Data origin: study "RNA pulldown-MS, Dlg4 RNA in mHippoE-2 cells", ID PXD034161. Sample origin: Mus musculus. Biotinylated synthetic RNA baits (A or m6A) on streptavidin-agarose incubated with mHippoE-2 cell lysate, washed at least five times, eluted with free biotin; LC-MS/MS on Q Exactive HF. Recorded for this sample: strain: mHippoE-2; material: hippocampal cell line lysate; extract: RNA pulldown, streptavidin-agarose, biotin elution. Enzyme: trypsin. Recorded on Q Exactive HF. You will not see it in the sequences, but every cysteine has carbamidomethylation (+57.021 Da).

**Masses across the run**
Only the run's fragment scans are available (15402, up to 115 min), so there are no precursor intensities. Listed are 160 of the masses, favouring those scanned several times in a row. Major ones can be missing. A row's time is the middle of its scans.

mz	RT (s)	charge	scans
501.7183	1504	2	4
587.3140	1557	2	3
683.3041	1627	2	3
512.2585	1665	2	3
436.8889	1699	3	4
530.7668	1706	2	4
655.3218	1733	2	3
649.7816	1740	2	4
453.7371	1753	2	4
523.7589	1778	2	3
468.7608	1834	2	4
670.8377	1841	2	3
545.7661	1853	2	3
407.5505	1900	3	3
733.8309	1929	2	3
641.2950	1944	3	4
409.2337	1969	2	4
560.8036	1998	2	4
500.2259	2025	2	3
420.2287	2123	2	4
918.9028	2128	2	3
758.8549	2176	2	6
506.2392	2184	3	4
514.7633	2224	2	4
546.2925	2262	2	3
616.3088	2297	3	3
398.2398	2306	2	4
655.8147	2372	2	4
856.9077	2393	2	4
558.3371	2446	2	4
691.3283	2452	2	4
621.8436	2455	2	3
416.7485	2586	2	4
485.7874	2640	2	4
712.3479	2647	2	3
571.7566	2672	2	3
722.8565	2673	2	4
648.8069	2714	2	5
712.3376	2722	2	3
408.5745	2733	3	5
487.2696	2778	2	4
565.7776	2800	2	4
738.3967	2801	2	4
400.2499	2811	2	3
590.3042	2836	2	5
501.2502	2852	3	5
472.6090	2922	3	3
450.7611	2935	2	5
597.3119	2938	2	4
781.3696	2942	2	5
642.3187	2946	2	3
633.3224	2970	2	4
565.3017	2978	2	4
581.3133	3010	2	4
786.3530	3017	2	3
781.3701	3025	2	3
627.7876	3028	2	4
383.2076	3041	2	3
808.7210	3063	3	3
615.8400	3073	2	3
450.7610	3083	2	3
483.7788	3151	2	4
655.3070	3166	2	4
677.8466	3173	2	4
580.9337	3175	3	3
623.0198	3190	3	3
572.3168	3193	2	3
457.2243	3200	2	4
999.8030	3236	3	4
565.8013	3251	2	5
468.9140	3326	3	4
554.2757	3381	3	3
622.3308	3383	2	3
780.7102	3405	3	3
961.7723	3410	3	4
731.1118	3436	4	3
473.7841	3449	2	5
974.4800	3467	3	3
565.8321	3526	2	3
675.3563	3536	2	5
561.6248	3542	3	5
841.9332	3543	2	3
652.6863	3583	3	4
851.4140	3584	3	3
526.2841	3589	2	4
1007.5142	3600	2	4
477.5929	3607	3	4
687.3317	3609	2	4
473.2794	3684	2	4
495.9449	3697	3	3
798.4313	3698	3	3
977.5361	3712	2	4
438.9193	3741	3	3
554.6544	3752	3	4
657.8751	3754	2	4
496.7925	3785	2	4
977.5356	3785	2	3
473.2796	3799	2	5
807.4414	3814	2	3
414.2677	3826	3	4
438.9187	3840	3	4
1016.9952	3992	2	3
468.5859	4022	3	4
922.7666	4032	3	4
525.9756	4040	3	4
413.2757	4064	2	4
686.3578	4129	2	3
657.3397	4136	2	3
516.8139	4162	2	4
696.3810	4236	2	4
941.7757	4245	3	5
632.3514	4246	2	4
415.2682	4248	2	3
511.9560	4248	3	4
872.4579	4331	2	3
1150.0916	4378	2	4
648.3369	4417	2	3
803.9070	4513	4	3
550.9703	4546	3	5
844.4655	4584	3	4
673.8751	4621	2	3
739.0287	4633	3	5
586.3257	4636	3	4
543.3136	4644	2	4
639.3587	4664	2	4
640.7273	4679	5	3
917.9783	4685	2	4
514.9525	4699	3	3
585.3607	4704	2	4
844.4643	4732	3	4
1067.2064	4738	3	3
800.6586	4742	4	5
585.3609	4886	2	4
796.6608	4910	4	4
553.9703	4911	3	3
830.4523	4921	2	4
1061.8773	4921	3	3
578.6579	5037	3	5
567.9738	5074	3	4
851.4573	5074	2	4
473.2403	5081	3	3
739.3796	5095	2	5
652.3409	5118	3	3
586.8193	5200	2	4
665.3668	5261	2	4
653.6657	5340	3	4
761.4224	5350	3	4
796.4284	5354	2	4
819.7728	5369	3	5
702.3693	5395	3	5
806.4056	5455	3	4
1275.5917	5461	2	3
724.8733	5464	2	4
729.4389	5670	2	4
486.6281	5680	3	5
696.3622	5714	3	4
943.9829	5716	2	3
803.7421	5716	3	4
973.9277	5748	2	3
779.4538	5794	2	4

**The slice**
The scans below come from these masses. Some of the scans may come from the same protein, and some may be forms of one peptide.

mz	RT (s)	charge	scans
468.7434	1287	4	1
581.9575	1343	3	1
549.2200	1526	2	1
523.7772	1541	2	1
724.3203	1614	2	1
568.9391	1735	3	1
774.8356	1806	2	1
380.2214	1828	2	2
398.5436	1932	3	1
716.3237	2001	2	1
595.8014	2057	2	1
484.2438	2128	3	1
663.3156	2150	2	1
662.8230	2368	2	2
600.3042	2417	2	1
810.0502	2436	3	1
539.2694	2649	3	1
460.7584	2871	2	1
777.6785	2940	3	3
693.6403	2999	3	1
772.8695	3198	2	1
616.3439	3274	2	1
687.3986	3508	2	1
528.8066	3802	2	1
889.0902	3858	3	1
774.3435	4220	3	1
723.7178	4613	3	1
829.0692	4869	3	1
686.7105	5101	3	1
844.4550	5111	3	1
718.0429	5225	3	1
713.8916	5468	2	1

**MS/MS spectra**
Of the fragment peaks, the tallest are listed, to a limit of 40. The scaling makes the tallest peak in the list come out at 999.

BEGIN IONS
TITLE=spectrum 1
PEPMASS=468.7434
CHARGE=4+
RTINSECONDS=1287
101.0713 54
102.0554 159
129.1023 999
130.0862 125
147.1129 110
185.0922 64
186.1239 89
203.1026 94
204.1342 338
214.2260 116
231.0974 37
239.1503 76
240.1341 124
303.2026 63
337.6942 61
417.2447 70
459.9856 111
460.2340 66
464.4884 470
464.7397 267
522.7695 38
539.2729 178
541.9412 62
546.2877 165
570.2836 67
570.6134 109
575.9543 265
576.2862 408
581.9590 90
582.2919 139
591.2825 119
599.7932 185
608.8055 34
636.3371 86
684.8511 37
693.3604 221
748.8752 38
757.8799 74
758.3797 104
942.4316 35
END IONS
Peak annotations:
| m/z | ion |
|---|---|
| 101.0713 | Q immonium |
| 102.0554 | E immonium |
| 129.1023 | y1-H2O |
| 130.0862 | y1-NH3 |
| 147.1129 | y1 |
| 185.0922 | PS internal |
| 186.1239 | y2-H2O |
| 203.1026 | TE-CO internal |
| 204.1342 | y2 |
| 231.0974 | TE internal |
| 239.1503 | b2-H2O |
| 240.1341 | b2-NH3 |
| 303.2026 | y3 |
| 337.6942 | y6 2+ |
| 417.2447 | y4 |
| 464.4884 | precursor-NH3 4+ |
| 464.7397 | precursor-NH3 4+ 13C |
| 522.7695 | y10 2+ |
| 539.2729 | y15 3+ |
| 546.2877 | y5 |
| 575.9543 | b16 3+ |
| 576.2862 | b16 3+ 13C |
| 581.9590 | y16 3+ |
| 582.2919 | y16 3+ 13C |
| 591.2825 | b11-NH3 2+ |
| 599.7932 | b11 2+ |
| 636.3371 | y12 2+ |
| 684.8511 | y13-NH3 2+ |
| 693.3604 | y13 2+ |
| 748.8752 | y14-H2O 2+ |
| 757.8799 | y14 2+ |
| 758.3797 | y14 2+ 13C |
Candidates, best first:
#1 KQTENARPSGEKENVGK 0.99
From: LIM domain and actin-binding protein 1 (Lima1, Q9ERG0)

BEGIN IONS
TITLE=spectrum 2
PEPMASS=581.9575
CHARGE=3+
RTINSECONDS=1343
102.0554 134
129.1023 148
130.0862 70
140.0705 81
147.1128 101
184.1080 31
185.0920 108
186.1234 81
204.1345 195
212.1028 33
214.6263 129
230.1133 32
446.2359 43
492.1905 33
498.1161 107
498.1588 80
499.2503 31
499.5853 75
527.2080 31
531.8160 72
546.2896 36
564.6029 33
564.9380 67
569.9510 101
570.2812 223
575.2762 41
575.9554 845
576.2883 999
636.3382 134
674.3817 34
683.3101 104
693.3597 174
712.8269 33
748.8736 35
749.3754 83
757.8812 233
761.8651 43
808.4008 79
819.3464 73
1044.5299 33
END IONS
Against scan 1, this peptide measures about 128.09 Da lighter. The peaks in common include scan 1's y1, y2, y5, y12 2+, y13 2+ and y14 2+.
Peak annotations:
| m/z | ion |
|---|---|
| 102.0554 | E immonium |
| 129.1023 | y1-H2O |
| 130.0862 | y1-NH3 |
| 147.1128 | y1 |
| 185.0920 | PS internal |
| 186.1234 | y2-H2O |
| 204.1345 | y2 |
| 212.1028 | b2-H2O |
| 230.1133 | b2 |
| 499.2503 | PSGEK internal |
| 527.2080 | b5-NH3 |
| 546.2896 | y5 |
| 575.9554 | precursor-H2O 3+ |
| 576.2883 | precursor-NH3 3+ |
| 636.3382 | y12 2+ |
| 674.3817 | y6 |
| 683.3101 | b6-NH3 |
| 693.3597 | y13 2+ |
| 712.8269 | b13-NH3 2+ |
| 748.8736 | y14-H2O 2+ |
| 757.8812 | y14 2+ |
| 761.8651 | b14-H2O 2+ |
| 808.4008 | y15 2+ |
| 1044.5299 | y10 |
Candidates, best first:
#1 QTENARPSGEKENVGK 0.99
From: LIM domain and actin-binding protein 1 (Lima1, Q9ERG0)

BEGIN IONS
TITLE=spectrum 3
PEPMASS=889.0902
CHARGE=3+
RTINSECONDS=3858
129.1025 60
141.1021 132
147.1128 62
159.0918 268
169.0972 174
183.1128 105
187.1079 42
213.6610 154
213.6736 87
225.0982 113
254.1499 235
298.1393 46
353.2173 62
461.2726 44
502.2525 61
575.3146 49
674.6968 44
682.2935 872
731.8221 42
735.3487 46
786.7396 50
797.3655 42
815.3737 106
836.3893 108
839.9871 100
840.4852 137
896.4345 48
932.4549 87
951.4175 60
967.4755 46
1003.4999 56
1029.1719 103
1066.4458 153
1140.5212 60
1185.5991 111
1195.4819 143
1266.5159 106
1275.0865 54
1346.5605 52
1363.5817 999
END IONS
Peak annotations:
| m/z | ion |
|---|---|
| 129.1025 | y1-H2O |
| 147.1128 | y1 |
| 169.0972 | b2-H2O |
| 187.1079 | b2 |
| 298.1393 | PAE internal |
| 461.2726 | y4 |
| 575.3146 | y5 |
| 682.2935 | y12 2+ |
| 731.8221 | y13 2+ |
| 735.3487 | y6 |
| 815.3737 | b8-H2O |
| 836.3893 | y7 |
| 932.4549 | b9 |
| 951.4175 | y8 |
| 1003.4999 | b10 |
| 1066.4458 | y9 |
| 1185.5991 | b12-H2O |
| 1195.4819 | y10 |
| 1266.5159 | y11 |
| 1275.0865 | y24-NH3 2+ |
| 1346.5605 | y12-NH3 |
| 1363.5817 | y12 |
Candidates, best first:
#1 VSTTEN[Deamidated]SLVALSVPAEDDTCNSQVK 0.90
From: LIM domain and actin-binding protein 1 (Lima1, Q9ERG0)

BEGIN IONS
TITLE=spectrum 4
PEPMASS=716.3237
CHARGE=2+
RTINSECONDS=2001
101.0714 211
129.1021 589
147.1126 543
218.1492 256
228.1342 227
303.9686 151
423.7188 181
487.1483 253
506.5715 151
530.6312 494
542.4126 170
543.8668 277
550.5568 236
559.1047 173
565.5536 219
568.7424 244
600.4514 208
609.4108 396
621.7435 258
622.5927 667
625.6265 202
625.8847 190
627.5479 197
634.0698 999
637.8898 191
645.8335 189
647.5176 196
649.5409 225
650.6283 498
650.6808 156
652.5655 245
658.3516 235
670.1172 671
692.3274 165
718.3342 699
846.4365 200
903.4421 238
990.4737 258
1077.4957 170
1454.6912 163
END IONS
Peak annotations:
| m/z | ion |
|---|---|
| 101.0714 | Q immonium |
| 129.1021 | y1-H2O |
| 147.1126 | y1 |
| 218.1492 | y2 |
| 423.7188 | y8 2+ |
| 487.1483 | b4 |
| 718.3342 | y7 |
| 846.4365 | y8 |
Candidates, best first:
#1 [Gln->pyro-Glu]-QMEDVKGDEAQAK 0.90
From: Cingulin-like protein 1 (Cgnl1, Q6AW69)

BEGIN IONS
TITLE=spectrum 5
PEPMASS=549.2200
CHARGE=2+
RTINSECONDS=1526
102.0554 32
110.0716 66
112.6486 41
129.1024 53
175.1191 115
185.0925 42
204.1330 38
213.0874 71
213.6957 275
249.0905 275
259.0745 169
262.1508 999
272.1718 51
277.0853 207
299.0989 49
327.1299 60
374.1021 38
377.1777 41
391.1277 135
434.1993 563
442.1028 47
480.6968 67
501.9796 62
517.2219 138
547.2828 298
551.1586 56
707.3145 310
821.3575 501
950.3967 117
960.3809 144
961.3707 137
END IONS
Peak annotations:
| m/z | ion |
|---|---|
| 102.0554 | E immonium |
| 175.1191 | y1 |
| 213.0874 | b2-CH4SO |
| 249.0905 | a2 |
| 259.0745 | b2-H2O |
| 262.1508 | y2 |
| 277.0853 | b2 |
| 327.1299 | b3-CH4SO |
| 374.1021 | b3-NH3 |
| 377.1777 | y3 |
| 391.1277 | b3 |
| 434.1993 | y4 |
| 517.2219 | precursor-CH4SO 2+ |
| 547.2828 | y5 |
| 551.1586 | b4 |
| 707.3145 | y6 |
| 821.3575 | y7 |
| 950.3967 | y8 |
Candidates, best first:
#1 M[Oxidation]ENCLGDSR 0.99
From: LIM domain and actin-binding protein 1 (Lima1, Q9ERG0)

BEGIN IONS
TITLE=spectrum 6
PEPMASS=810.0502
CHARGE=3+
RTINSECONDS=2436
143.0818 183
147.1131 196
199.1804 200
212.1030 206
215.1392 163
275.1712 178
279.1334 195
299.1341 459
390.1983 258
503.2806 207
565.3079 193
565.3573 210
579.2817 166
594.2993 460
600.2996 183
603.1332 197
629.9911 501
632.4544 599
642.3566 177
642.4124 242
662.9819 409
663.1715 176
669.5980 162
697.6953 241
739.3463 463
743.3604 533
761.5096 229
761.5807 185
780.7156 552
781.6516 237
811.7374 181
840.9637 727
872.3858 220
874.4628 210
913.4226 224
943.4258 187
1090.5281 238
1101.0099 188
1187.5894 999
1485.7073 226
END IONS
Peak annotations:
| m/z | ion |
|---|---|
| 143.0818 | b2 |
| 147.1131 | y1 |
| 275.1712 | y2 |
| 299.1341 | PNS internal |
| 390.1983 | y3 |
| 503.2806 | y4 |
| 594.2993 | y11 2+ |
| 743.3604 | y14 2+ |
| 872.3858 | b10 |
| 874.4628 | y8 |
| 943.4258 | b11 |
| 1090.5281 | y10 |
| 1187.5894 | y11 |
| 1485.7073 | y14 |
Candidates, best first:
#1 AAGSAQGSNQAPNSPSEGNSLLDQK 0.90
From: Cingulin-like protein 1 (Cgnl1, Q6AW69)

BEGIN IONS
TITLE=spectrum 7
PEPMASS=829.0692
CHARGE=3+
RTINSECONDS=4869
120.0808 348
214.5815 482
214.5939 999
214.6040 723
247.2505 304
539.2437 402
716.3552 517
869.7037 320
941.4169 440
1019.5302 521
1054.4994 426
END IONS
Peak annotations:
| m/z | ion |
|---|---|
| 120.0808 | F immonium |
| 716.3552 | b13 2+ |
| 941.4169 | y8 |
| 1054.4994 | y9 |
Candidates, best first:
#1 EKVPYTDDGLEAIIFTAQGDM[Oxidation]R 0.60
#2 something else 0.40
From: Replication factor C subunit 2 (Rfc2, Q9WUK4), if the peptide is right

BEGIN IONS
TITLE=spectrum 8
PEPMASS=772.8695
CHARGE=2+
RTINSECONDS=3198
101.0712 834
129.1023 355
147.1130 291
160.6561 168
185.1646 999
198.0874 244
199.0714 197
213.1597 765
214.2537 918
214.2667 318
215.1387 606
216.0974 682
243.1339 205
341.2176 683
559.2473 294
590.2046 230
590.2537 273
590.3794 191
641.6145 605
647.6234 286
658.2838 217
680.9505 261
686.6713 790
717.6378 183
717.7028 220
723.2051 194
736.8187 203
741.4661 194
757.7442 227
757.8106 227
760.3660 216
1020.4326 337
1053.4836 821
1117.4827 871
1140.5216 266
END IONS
Peak annotations: nothing assigned
Candidates, best first: no confident match

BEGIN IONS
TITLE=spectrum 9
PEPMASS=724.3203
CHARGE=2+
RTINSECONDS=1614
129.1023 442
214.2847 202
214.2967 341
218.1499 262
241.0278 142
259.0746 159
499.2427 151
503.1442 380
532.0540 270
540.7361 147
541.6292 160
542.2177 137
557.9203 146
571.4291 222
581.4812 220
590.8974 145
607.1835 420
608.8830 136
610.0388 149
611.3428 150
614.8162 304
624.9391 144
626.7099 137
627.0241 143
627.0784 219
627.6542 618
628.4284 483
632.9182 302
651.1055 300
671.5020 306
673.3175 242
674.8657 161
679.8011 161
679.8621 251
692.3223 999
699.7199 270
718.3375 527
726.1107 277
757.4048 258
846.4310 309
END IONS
Compared with scan 4, this peptide measures about 15.99 Da heavier. Shared peaks include that scan's y2, y7 and y8. Moved by the same mass: scan 4's b4 to 503.1442.
Peak annotations:
| m/z | ion |
|---|---|
| 129.1023 | y1-H2O |
| 218.1499 | y2 |
| 259.0746 | b2 |
| 503.1442 | b4 |
| 692.3223 | precursor-CH4SO 2+ |
| 718.3375 | y7 |
| 846.4310 | y8 |
Candidates, best first:
#1 [Gln->pyro-Glu]-QM[Oxidation]EDVKGDEAQAK 0.90
From: Cingulin-like protein 1 (Cgnl1, Q6AW69)

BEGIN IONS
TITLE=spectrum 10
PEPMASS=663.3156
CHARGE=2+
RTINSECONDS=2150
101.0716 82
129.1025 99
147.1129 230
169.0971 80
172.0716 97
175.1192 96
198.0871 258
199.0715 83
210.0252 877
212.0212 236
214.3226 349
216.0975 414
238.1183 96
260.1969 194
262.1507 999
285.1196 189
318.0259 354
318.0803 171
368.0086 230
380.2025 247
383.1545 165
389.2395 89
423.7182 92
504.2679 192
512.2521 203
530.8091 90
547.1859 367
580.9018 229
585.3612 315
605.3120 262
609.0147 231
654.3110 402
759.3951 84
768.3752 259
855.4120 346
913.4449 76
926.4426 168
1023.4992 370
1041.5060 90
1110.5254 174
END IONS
Peak annotations:
| m/z | ion |
|---|---|
| 101.0716 | a1 |
| 129.1025 | y1-H2O |
| 147.1129 | y1 |
| 169.0971 | PA internal |
| 198.0871 | b2-H2O |
| 199.0715 | b2-NH3 |
| 216.0975 | b2 |
| 260.1969 | y2 |
| 285.1196 | b3-H2O |
| 383.1545 | b4-NH3 |
| 389.2395 | y3 |
| 504.2679 | y4 |
| 512.2521 | y9 2+ |
| 605.3120 | y5 |
| 654.3110 | precursor-H2O 2+ |
| 768.3752 | y6 |
| 855.4120 | y7 |
| 926.4426 | y8 |
| 1023.4992 | y9 |
| 1110.5254 | y10 |
Candidates, best first:
#1 QSSPASYTN[Deamidated]ELK 0.99
From: LIM domain and actin-binding protein 1 (Lima1, Q9ERG0)

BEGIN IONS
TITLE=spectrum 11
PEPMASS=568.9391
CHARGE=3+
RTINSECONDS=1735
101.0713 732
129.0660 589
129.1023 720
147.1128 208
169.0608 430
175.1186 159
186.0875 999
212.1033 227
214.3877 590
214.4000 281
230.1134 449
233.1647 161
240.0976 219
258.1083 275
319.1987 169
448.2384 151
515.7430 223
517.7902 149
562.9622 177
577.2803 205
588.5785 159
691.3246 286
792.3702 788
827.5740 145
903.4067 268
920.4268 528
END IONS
Peak annotations:
| m/z | ion |
|---|---|
| 101.0713 | Q immonium |
| 129.1023 | y1-H2O |
| 147.1128 | y1 |
| 169.0608 | b2-NH3 |
| 186.0875 | b2 |
| 212.1033 | TQ-H2O internal |
| 230.1134 | TQ internal |
| 240.0976 | QE-H2O internal |
| 258.1083 | QE internal |
| 319.1987 | y3 |
| 448.2384 | y4 |
| 515.7430 | y9-H2O 2+ |
| 577.2803 | y5 |
| 691.3246 | y6 |
| 792.3702 | y7 |
| 903.4067 | y8-NH3 |
| 920.4268 | y8 |
Candidates, best first:
#1 GQQELTQQTNEETAK 0.99
From: Cingulin-like protein 1 (Cgnl1, Q6AW69)

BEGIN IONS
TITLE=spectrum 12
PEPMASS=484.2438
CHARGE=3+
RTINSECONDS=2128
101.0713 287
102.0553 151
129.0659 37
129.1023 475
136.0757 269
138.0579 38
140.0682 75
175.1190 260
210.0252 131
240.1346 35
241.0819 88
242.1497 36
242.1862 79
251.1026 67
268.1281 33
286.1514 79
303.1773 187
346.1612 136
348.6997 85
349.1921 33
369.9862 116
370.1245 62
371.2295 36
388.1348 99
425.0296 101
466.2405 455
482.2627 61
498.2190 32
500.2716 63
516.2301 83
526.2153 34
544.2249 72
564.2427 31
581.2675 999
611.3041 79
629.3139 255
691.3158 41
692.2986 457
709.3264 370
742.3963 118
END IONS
Peak annotations:
| m/z | ion |
|---|---|
| 101.0713 | Q immonium |
| 102.0553 | E immonium |
| 136.0757 | Y immonium |
| 175.1190 | y1 |
| 242.1497 | LQ internal |
| 242.1862 | b2 |
| 286.1514 | y2-NH3 |
| 303.1773 | y2 |
| 346.1612 | y5-H2O 2+ |
| 370.1245 | EEE-H2O internal |
| 371.2295 | b3 |
| 388.1348 | EEE internal |
| 466.2405 | y3 |
| 482.2627 | b4-H2O |
| 500.2716 | b4 |
| 516.2301 | KEEE internal |
| 564.2427 | y4-NH3 |
| 581.2675 | y4 |
| 611.3041 | b5-H2O |
| 629.3139 | b5 |
| 691.3158 | y5-H2O |
| 692.2986 | y5-NH3 |
| 709.3264 | y5 |
| 742.3963 | b6 |
Candidates, best first:
#1 LKEEELQDYQR 0.98
From: Cingulin-like protein 1 (Cgnl1, Q6AW69)

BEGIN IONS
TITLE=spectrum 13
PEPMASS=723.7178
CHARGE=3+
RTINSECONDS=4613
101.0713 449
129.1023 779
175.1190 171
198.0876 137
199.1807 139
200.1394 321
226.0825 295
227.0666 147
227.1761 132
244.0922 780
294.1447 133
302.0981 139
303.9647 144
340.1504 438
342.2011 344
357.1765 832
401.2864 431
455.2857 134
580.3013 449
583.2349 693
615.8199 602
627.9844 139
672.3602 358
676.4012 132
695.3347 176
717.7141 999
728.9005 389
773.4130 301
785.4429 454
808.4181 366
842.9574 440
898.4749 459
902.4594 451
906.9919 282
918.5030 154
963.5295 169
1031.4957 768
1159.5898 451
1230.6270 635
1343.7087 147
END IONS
Peak annotations:
| m/z | ion |
|---|---|
| 101.0713 | a1 |
| 175.1190 | y1 |
| 199.1807 | LL-CO internal |
| 200.1394 | AK internal |
| 226.0825 | b2-H2O |
| 227.0666 | b2-NH3 |
| 227.1761 | LL internal |
| 244.0922 | b2 |
| 340.1504 | b3-NH3 |
| 342.2011 | DLL internal |
| 357.1765 | b3 |
| 401.2864 | y3 |
| 455.2857 | DLLI internal |
| 580.3013 | y9 2+ |
| 583.2349 | b5-NH3 |
| 615.8199 | y10 2+ |
| 672.3602 | y11 2+ |
| 695.3347 | b6-H2O |
| 717.7141 | precursor-H2O 3+ |
| 728.9005 | y12 2+ |
| 773.4130 | y6 |
| 785.4429 | y13 2+ |
| 808.4181 | b7-H2O |
| 842.9574 | y14 2+ |
| 898.4749 | y15-NH3 2+ |
| 902.4594 | y7 |
| 906.9919 | y15 2+ |
| 963.5295 | y16 2+ |
| 1031.4957 | y8 |
| 1159.5898 | y9 |
| 1230.6270 | y10 |
| 1343.7087 | y11 |
Candidates, best first:
#1 QDLQDLLIAKEEQEDLLR 0.99
From: Cingulin-like protein 1 (Cgnl1, Q6AW69)

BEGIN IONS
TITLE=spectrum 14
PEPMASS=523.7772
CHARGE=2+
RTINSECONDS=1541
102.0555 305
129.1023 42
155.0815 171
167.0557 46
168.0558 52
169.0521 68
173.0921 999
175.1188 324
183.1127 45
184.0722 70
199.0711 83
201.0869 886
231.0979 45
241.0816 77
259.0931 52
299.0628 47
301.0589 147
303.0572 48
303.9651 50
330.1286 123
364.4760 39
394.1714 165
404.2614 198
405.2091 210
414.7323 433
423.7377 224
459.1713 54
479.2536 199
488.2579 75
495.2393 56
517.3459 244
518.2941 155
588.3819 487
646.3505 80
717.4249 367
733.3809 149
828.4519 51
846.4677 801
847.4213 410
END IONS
Peak annotations:
| m/z | ion |
|---|---|
| 102.0555 | E immonium |
| 173.0921 | a2 |
| 175.1188 | y1 |
| 201.0869 | b2 |
| 231.0979 | EE-CO internal |
| 241.0816 | EE-H2O internal |
| 259.0931 | EE internal |
| 330.1286 | b3 |
| 404.2614 | y3 |
| 414.7323 | y7-H2O 2+ |
| 423.7377 | y7 2+ |
| 459.1713 | b4 |
| 479.2536 | y8-H2O 2+ |
| 488.2579 | y8 2+ |
| 517.3459 | y4 |
| 588.3819 | y5 |
| 717.4249 | y6 |
| 828.4519 | y7-H2O |
| 846.4677 | y7 |
Candidates, best first:
#1 AEEEALTKR 0.99
From: Cingulin-like protein 1 (Cgnl1, Q6AW69)
Another precursor seems to contribute: AENSQLTER (2+, m/z 524.26): y3 405.2091, y4 518.2941, y5 646.3505, y6 733.3809, y7 847.4213

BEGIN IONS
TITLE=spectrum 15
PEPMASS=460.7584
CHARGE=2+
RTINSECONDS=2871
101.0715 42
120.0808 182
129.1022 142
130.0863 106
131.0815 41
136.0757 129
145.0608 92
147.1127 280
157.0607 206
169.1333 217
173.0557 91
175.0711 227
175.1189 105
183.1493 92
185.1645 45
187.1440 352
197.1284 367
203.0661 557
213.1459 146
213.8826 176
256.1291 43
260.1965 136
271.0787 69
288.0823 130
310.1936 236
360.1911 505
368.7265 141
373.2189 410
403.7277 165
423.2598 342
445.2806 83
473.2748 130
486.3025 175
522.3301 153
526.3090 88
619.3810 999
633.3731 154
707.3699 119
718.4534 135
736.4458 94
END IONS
Peak annotations:
| m/z | ion |
|---|---|
| 129.1022 | y1-H2O |
| 130.0863 | y1-NH3 |
| 136.0757 | Y immonium |
| 147.1127 | y1 |
| 169.1333 | VP-CO internal |
| 175.0711 | a2 |
| 197.1284 | VP internal |
| 203.0661 | b2 |
| 260.1965 | y2 |
| 310.1936 | y5 2+ |
| 360.1911 | PVY internal |
| 423.2598 | y3 |
| 473.2748 | PVYL internal |
| 522.3301 | y4 |
| 619.3810 | y5 |
| 718.4534 | y6 |
Candidates, best first:
#1 SDVPVYLK 0.99
From: Centrosomal protein of 170 kDa (Cep170, Q6A065)

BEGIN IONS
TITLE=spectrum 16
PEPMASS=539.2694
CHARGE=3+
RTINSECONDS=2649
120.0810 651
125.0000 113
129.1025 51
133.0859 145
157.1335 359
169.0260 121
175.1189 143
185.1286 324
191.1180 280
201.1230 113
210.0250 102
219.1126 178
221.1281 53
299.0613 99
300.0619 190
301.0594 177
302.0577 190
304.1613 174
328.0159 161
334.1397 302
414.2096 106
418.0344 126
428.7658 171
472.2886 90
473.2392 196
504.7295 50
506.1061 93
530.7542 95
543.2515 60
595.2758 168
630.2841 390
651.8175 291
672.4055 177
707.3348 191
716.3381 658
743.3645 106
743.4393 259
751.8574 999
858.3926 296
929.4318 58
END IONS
Peak annotations:
| m/z | ion |
|---|---|
| 157.1335 | a2 |
| 175.1189 | y1 |
| 185.1286 | b2 |
| 304.1613 | y2 |
| 473.2392 | y7 2+ |
| 530.7542 | y8 2+ |
| 595.2758 | y9 2+ |
| 651.8175 | y10 2+ |
| 707.3348 | y11-H2O 2+ |
| 716.3381 | y11 2+ |
| 751.8574 | y12 2+ |
Candidates, best first:
#1 IAELEDRLENEER 0.99
From: Cingulin-like protein 1 (Cgnl1, Q6AW69)

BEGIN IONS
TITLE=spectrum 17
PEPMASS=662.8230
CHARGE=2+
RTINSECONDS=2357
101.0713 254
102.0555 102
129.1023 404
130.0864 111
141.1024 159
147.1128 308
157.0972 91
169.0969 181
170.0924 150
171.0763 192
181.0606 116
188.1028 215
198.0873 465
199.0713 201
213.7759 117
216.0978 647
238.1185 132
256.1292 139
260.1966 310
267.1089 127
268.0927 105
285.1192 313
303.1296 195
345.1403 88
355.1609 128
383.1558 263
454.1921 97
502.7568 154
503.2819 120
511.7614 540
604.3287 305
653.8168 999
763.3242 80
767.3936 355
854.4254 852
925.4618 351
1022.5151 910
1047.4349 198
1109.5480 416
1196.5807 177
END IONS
Compared with scan 10, the neutral mass is about 0.99 Da lighter. The peaks in common include that scan's b2, y1 and y2. Moved by the same mass: scan 10's y4 to 503.2819, y5 to 604.3287, y6 to 767.3936, y7 to 854.4254, y8 to 925.4618.
Peak annotations:
| m/z | ion |
|---|---|
| 101.0713 | a1 |
| 102.0555 | E immonium |
| 129.1023 | y1-H2O |
| 130.0864 | y1-NH3 |
| 141.1024 | PA-CO internal |
| 147.1128 | y1 |
| 169.0969 | PA internal |
| 188.1028 | a2 |
| 198.0873 | b2-H2O |
| 199.0713 | b2-NH3 |
| 216.0978 | b2 |
| 238.1185 | SPA-H2O internal |
| 256.1292 | SPA internal |
| 260.1966 | y2 |
| 285.1192 | b3-H2O |
| 303.1296 | b3 |
| 345.1403 | TNE internal |
| 383.1558 | b4-NH3 |
| 454.1921 | b5-NH3 |
| 502.7568 | y9-H2O 2+ |
| 503.2819 | y4 |
| 511.7614 | y9 2+ |
| 604.3287 | y5 |
| 653.8168 | precursor-H2O 2+ |
| 767.3936 | y6 |
| 854.4254 | y7 |
| 925.4618 | y8 |
| 1022.5151 | y9 |
| 1047.4349 | b10-H2O |
| 1109.5480 | y10 |
| 1196.5807 | y11 |
Candidates, best first:
#1 QSSPASYTNELK 0.99
From: LIM domain and actin-binding protein 1 (Lima1, Q9ERG0)

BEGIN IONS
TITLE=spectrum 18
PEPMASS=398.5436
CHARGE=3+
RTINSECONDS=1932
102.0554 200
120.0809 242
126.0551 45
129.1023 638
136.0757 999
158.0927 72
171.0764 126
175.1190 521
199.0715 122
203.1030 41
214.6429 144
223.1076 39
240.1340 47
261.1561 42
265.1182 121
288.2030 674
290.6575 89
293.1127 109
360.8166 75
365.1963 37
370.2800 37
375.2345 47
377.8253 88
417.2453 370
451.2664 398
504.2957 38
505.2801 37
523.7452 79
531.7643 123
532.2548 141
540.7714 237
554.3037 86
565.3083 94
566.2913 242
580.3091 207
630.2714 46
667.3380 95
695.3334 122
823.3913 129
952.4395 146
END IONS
Peak annotations:
| m/z | ion |
|---|---|
| 102.0554 | E immonium |
| 136.0757 | Y immonium |
| 158.0927 | y1-NH3 |
| 175.1190 | y1 |
| 288.2030 | y2 |
| 451.2664 | y3 |
| 531.7643 | y8-H2O 2+ |
| 532.2548 | y8-NH3 2+ |
| 540.7714 | y8 2+ |
| 566.2913 | y4 |
| 695.3334 | y5 |
| 823.3913 | y6 |
| 952.4395 | y7 |
Candidates, best first:
#1 IKEQEDYIR 0.99
From: Centrosomal protein of 170 kDa (Cep170, Q6A065)

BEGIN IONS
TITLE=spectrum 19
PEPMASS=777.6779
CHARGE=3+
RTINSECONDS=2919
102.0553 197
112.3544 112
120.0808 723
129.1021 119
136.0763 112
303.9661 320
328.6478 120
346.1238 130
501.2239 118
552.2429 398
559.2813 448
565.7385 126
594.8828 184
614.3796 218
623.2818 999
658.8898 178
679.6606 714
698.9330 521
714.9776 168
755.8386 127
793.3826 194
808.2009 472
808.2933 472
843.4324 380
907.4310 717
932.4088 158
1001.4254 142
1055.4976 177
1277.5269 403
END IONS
Peak annotations:
| m/z | ion |
|---|---|
| 102.0553 | E immonium |
| 120.0808 | F immonium |
| 346.1238 | ESE internal |
| 501.2239 | b9-H2O 2+ |
| 552.2429 | y4 |
| 559.2813 | y5-CH4SO |
| 565.7385 | b10-H2O 2+ |
| 623.2818 | y5 |
| 793.3826 | y7 |
| 843.4324 | y9-CH4SO |
| 907.4310 | y9 |
| 932.4088 | b8 |
| 1001.4254 | b9-H2O |
| 1277.5269 | b11 |
Candidates, best first:
#1 KGWSESEQSEEFGGGIATM[Oxidation]ER 0.90
From: LIM domain and actin-binding protein 1 (Lima1, Q9ERG0)

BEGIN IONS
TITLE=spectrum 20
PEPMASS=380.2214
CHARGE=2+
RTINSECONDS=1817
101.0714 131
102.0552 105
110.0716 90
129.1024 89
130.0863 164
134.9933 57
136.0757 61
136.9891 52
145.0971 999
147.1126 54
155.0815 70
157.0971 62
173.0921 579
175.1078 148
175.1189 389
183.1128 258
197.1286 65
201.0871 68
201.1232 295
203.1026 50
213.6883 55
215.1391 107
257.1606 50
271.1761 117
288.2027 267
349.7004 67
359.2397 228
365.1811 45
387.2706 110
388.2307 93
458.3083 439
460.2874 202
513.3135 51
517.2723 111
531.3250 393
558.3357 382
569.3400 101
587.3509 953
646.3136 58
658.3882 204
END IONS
Peak annotations:
| m/z | ion |
|---|---|
| 102.0552 | E immonium |
| 145.0971 | a2 |
| 155.0815 | b2-H2O |
| 173.0921 | b2 |
| 175.1189 | y1 |
| 201.0871 | AE internal |
| 271.1761 | y2-NH3 |
| 288.2027 | y2 |
| 387.2706 | y3 |
| 458.3083 | y4 |
| 569.3400 | y5-H2O |
| 587.3509 | y5 |
| 658.3882 | y6 |
Candidates, best first:
#1 TAEAVIR 0.99
From: Centrosomal protein of 170 kDa (Cep170, Q6A065)

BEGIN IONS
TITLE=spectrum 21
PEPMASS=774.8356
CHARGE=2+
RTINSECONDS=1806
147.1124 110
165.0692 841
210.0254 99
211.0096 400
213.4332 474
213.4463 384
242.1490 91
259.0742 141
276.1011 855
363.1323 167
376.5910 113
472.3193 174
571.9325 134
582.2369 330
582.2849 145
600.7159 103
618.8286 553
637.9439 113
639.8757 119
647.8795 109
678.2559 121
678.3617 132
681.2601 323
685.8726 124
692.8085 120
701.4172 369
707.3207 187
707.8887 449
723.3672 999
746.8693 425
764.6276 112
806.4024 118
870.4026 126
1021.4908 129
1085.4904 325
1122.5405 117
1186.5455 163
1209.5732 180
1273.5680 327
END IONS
Peak annotations:
| m/z | ion |
|---|---|
| 147.1124 | y1 |
| 259.0742 | b2-NH3 |
| 276.1011 | b2 |
| 363.1323 | b3 |
| 692.8085 | y14-NH3 2+ |
| 723.3672 | y7 |
| 806.4024 | y8-CH4SO |
| 870.4026 | y8 |
| 1021.4908 | y11-CH4SO |
| 1085.4904 | y11 |
| 1122.5405 | y12-CH4SO |
| 1186.5455 | y12 |
| 1209.5732 | y13-CH4SO |
| 1273.5680 | y13 |
Candidates, best first:
#1 M[Oxidation]QSTGSAM[Oxidation]PASSSFK 0.90
From: Centrosomal protein of 170 kDa (Cep170, Q6A065)

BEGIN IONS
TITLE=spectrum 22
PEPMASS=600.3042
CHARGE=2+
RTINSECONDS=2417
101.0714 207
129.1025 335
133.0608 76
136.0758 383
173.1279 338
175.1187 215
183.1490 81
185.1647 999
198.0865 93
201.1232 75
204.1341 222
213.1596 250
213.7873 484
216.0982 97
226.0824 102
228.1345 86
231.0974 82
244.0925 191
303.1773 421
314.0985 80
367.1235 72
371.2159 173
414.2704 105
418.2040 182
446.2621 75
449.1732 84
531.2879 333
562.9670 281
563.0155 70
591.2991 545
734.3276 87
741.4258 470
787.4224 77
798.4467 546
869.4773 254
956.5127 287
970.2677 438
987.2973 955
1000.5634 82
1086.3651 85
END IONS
Peak annotations:
| m/z | ion |
|---|---|
| 101.0714 | a1 |
| 175.1187 | y1 |
| 216.0982 | a2 |
| 226.0824 | b2-H2O |
| 244.0925 | b2 |
| 303.1773 | y3 |
| 314.0985 | b3-NH3 |
| 371.2159 | y7 2+ |
| 418.2040 | y4 |
| 531.2879 | y5 |
| 591.2991 | precursor-H2O 2+ |
| 741.4258 | y7 |
| 798.4467 | y8 |
| 869.4773 | y9 |
| 956.5127 | y10 |
Candidates, best first:
#1 QDSAGPILDGAR 0.99
From: Cingulin-like protein 1 (Cgnl1, Q6AW69)

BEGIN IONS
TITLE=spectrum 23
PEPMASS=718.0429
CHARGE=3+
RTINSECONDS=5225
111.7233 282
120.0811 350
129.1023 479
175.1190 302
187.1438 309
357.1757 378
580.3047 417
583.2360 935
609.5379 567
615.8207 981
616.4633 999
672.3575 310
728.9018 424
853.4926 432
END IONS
Compared with scan 13, this peptide measures about 17.02 Da lighter. Shared peaks include that scan's y1, y9 2+, y10 2+, y11 2+ and y12 2+.
Peak annotations:
| m/z | ion |
|---|---|
| 175.1190 | y1 |
| 357.1757 | DLQ internal |
| 580.3047 | y9 2+ |
| 583.2360 | b5 |
| 615.8207 | y10 2+ |
| 672.3575 | y11 2+ |
| 728.9018 | y12 2+ |
Candidates, best first:
#1 [Gln->pyro-Glu]-QDLQDLLIAKEEQEDLLR 0.90
From: Cingulin-like protein 1 (Cgnl1, Q6AW69)

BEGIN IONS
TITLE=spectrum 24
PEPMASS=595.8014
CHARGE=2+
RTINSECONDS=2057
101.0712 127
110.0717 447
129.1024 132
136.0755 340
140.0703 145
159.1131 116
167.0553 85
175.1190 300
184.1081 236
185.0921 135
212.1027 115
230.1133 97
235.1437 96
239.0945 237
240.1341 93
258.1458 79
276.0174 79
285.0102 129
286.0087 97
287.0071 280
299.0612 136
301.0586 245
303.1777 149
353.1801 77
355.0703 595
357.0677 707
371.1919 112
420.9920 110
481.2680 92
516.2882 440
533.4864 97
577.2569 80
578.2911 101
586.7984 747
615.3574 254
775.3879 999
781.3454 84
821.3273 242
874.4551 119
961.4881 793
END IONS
Peak annotations:
| m/z | ion |
|---|---|
| 101.0712 | a1 |
| 175.1190 | y1 |
| 212.1027 | b2-H2O |
| 230.1133 | b2 |
| 303.1777 | y2 |
| 516.2882 | y4 |
| 586.7984 | precursor-H2O 2+ |
| 615.3574 | y5 |
| 775.3879 | y6 |
| 874.4551 | y7 |
| 961.4881 | y8 |
Candidates, best first:
#1 QTSVCVNVQR 0.99
From: Cingulin-like protein 1 (Cgnl1, Q6AW69)

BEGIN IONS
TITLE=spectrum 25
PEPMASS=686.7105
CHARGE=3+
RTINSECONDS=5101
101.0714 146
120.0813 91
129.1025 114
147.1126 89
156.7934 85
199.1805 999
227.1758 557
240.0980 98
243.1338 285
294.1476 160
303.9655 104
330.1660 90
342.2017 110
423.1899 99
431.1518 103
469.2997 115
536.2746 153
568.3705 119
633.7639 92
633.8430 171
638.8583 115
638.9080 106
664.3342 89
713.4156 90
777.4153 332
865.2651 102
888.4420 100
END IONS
Peak annotations:
| m/z | ion |
|---|---|
| 101.0714 | Q immonium |
| 129.1025 | y1-H2O |
| 147.1126 | y1 |
| 199.1805 | a2 |
| 227.1758 | b2 |
| 243.1338 | LE internal |
| 294.1476 | y2 |
| 330.1660 | SEL internal |
| 342.2017 | LEV internal |
| 423.1899 | y3 |
| 469.2997 | b4 |
| 536.2746 | y4 |
| 568.3705 | b5 |
| 664.3342 | y5 |
| 713.4156 | y6-CH4SO |
| 777.4153 | y6 |
| 888.4420 | y7-NH3 |
Candidates, best first:
#1 LILEVSELQQQLQLEM[Oxidation]K 0.99
From: Cingulin-like protein 1 (Cgnl1, Q6AW69)

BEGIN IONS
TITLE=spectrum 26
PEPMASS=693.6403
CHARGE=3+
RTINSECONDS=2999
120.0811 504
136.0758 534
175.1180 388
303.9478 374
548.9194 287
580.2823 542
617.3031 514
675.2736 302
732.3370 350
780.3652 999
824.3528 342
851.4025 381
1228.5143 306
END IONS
Peak annotations:
| m/z | ion |
|---|---|
| 120.0811 | F immonium |
| 136.0758 | Y immonium |
| 175.1180 | y1 |
| 580.2823 | y5 |
| 617.3031 | b5 |
| 780.3652 | b6 |
| 824.3528 | y7 |
| 851.4025 | b7 |
| 1228.5143 | y11 |
Candidates, best first:
#1 RFPTDYASTSEDEFGSNR 0.90
From: Centrosomal protein of 170 kDa (Cep170, Q6A065)

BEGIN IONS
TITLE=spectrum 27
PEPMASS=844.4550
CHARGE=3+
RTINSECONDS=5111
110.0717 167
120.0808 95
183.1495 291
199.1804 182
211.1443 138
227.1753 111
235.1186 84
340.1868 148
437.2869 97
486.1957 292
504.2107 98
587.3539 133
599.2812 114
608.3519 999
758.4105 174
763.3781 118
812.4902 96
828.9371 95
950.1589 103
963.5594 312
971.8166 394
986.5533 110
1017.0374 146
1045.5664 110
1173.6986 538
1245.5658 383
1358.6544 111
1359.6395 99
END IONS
Peak annotations:
| m/z | ion |
|---|---|
| 110.0717 | H immonium |
| 120.0808 | F immonium |
| 183.1495 | IP-CO internal |
| 199.1804 | LI-CO internal |
| 211.1443 | IP internal |
| 227.1753 | LI internal |
| 235.1186 | PH internal |
| 340.1868 | PIE internal |
| 486.1957 | b5-H2O |
| 504.2107 | b5 |
| 587.3539 | y10 2+ |
| 599.2812 | b6-H2O |
| 608.3519 | y5 |
| 963.5594 | y8 |
| 1173.6986 | y10 |
| 1245.5658 | b12 |
| 1358.6544 | b13 |
Candidates, best first:
#1 [Gln->pyro-Glu]-QGSFTIDKPSSNIPIELIPHINK 0.60
#2 something else 0.40
From: Centrosomal protein of 170 kDa (Cep170, Q6A065), if the peptide is right

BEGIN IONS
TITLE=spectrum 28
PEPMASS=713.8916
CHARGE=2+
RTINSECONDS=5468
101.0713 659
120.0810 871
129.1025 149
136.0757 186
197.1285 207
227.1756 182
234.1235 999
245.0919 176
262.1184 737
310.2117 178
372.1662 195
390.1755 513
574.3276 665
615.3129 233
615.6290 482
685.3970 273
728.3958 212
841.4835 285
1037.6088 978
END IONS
Peak annotations:
| m/z | ion |
|---|---|
| 101.0713 | Q immonium |
| 120.0810 | F immonium |
| 129.1025 | y1-H2O |
| 197.1285 | PV internal |
| 227.1756 | II internal |
| 234.1235 | a2 |
| 245.0919 | b2-NH3 |
| 262.1184 | b2 |
| 310.2117 | PVI internal |
| 372.1662 | b3-H2O |
| 390.1755 | b3 |
| 574.3276 | y10-H2O 2+ |
| 615.3129 | y5 |
| 728.3958 | y6 |
| 841.4835 | y7 |
| 1037.6088 | y9 |
Candidates, best first:
#1 NFQPVIIFSFSK 0.90
From: Exosome RNA helicase MTR4 (Mtrex, Q9CZU3)

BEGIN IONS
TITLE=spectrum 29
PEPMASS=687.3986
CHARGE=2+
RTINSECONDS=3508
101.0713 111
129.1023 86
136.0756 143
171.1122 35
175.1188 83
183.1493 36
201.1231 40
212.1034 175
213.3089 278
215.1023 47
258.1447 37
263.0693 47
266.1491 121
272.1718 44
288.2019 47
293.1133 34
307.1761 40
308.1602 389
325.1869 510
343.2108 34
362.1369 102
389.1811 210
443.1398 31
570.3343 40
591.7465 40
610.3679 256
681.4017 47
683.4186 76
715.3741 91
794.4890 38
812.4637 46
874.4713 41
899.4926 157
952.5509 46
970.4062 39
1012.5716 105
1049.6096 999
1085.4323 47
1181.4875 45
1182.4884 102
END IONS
Peak annotations:
| m/z | ion |
|---|---|
| 171.1122 | VA internal |
| 175.1188 | y1 |
| 212.1034 | b2 |
| 266.1491 | PAP internal |
| 307.1761 | b3-H2O |
| 308.1602 | b3-NH3 |
| 325.1869 | b3 |
| 610.3679 | y6 |
| 681.4017 | y7 |
| 794.4890 | y8 |
| 952.5509 | y10 |
| 1049.6096 | y11 |
Candidates, best first:
#1 NPIPSALAPAPVAR 0.99
From: Protein FAM110C (Fam110c, Q8VE94)

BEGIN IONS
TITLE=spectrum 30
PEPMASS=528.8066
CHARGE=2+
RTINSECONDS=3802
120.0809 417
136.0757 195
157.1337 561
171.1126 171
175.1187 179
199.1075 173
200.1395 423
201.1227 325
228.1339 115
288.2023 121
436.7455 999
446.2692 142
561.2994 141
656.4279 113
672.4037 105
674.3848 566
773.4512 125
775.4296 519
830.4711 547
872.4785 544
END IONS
Peak annotations:
| m/z | ion |
|---|---|
| 157.1337 | a2 |
| 171.1126 | PT-CO internal |
| 175.1187 | y1 |
| 199.1075 | PT internal |
| 201.1227 | SL internal |
| 436.7455 | y8 2+ |
| 446.2692 | y4 |
| 561.2994 | y5 |
| 674.3848 | y6 |
| 775.4296 | y7 |
| 872.4785 | y8 |
Candidates, best first:
#1 ALPTLDSLAR 0.99
From: Protein FAM110C (Fam110c, Q8VE94)

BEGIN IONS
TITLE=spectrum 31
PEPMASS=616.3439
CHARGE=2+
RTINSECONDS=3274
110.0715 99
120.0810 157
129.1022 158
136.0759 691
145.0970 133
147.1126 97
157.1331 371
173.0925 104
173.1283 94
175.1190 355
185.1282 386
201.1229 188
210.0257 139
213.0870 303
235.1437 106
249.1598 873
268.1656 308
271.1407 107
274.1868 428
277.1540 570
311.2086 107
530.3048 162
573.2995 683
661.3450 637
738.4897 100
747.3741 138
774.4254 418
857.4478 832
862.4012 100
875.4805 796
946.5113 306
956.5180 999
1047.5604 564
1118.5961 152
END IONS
Peak annotations:
| m/z | ion |
|---|---|
| 157.1331 | a2 |
| 175.1190 | y1 |
| 185.1282 | b2 |
| 268.1656 | b3-H2O |
| 530.3048 | y4 |
| 661.3450 | y5 |
| 774.4254 | y6 |
| 875.4805 | y7 |
| 946.5113 | y8 |
| 1047.5604 | y9 |
| 1118.5961 | y10 |
Candidates, best first:
#1 IATATLMLQNR 0.99
From: Cingulin-like protein 1 (Cgnl1, Q6AW69)

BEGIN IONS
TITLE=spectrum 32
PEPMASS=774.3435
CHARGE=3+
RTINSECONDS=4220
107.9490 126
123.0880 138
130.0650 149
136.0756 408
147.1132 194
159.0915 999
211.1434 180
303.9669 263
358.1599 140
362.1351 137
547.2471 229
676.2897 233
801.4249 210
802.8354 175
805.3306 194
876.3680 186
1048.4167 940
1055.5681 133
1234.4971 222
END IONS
Peak annotations:
| m/z | ion |
|---|---|
| 136.0756 | Y immonium |
| 159.0915 | W immonium |
| 211.1434 | PL internal |
| 547.2471 | y4 |
| 676.2897 | y5 |
| 802.8354 | y13 2+ |
| 805.3306 | y6 |
| 876.3680 | y7 |
| 1048.4167 | y9 |
| 1234.4971 | y10 |
Candidates, best first:
#1 GTPLYGQPSWWGDAEEDEQR 0.90
From: Centrosomal protein of 170 kDa (Cep170, Q6A065)

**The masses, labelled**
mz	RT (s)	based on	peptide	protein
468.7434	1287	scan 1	KQTENARPSGEKENVGK	Lima1
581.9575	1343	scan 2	QTENARPSGEKENVGK	Lima1
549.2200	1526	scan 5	M[Oxidation]ENCLGDSR	Lima1
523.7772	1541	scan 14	AEEEALTKR	Cgnl1
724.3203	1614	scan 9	[Gln->pyro-Glu]-QM[Oxidation]EDVKGDEAQAK	Cgnl1
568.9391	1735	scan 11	GQQELTQQTNEETAK	Cgnl1
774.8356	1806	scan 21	M[Oxidation]QSTGSAM[Oxidation]PASSSFK	Cep170
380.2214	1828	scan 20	TAEAVIR	Cep170
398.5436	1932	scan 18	IKEQEDYIR	Cep170
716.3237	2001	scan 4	[Gln->pyro-Glu]-QMEDVKGDEAQAK	Cgnl1
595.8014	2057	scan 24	QTSVCVNVQR	Cgnl1
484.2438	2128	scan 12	LKEEELQDYQR	Cgnl1
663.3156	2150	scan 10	QSSPASYTN[Deamidated]ELK	Lima1
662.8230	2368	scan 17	QSSPASYTNELK	Lima1
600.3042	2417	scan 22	QDSAGPILDGAR	Cgnl1
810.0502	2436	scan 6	AAGSAQGSNQAPNSPSEGNSLLDQK	Cgnl1
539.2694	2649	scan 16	IAELEDRLENEER	Cgnl1
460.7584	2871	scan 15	SDVPVYLK	Cep170
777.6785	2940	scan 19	KGWSESEQSEEFGGGIATM[Oxidation]ER	Lima1
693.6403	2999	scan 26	RFPTDYASTSEDEFGSNR	Cep170
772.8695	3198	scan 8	unlabelled	-
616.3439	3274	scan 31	IATATLMLQNR	Cgnl1
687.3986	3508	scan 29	NPIPSALAPAPVAR	Fam110c
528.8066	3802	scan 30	ALPTLDSLAR	Fam110c
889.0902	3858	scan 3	VSTTEN[Deamidated]SLVALSVPAEDDTCNSQVK	Lima1
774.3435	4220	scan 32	GTPLYGQPSWWGDAEEDEQR	Cep170
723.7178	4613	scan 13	QDLQDLLIAKEEQEDLLR	Cgnl1
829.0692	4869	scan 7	EKVPYTDDGLEAIIFTAQGDM[Oxidation]R (uncertain)	Rfc2, if the peptide is right
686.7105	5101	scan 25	LILEVSELQQQLQLEM[Oxidation]K	Cgnl1
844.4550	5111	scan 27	[Gln->pyro-Glu]-QGSFTIDKPSSNIPIELIPHINK (uncertain)	Cep170, if the peptide is right
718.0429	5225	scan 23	[Gln->pyro-Glu]-QDLQDLLIAKEEQEDLLR	Cgnl1
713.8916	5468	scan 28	NFQPVIIFSFSK	Mtrex

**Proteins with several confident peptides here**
- Scans 1, 2, 3, 5, 10, 17 and 19: 6 peptides of LIM domain and actin-binding protein 1 (Lima1, Q9ERG0). These scans cover residues 161-169, 281-292, 323-347 and 612-649 of its 753 residues.
- Scans 4, 6, 9, 11, 12, 13, 14, 16, 22, 23, 24, 25 and 31: 11 peptides of Cingulin-like protein 1 (Cgnl1, Q6AW69). These scans cover residues 231-240, 282-293, 495-505, 538-552, 588-612, 615-631, 733-750, 847-859, 1012-1031 and 1151-1163 of its 1297 residues.
- Scans 15, 18, 20, 21, 26 and 32: 6 peptides of Centrosomal protein of 170 kDa (Cep170, Q6A065). These scans cover residues 172-191, 358-365, 1170-1176, 1222-1239, 1258-1272 and 1275-1283 of its 1588 residues. Scan 27 may belong here too.
- Scans 29 and 30: 2 peptides of Protein FAM110C (Fam110c, Q8VE94). These scans cover residues 3-12 and 74-87 of its 421 residues.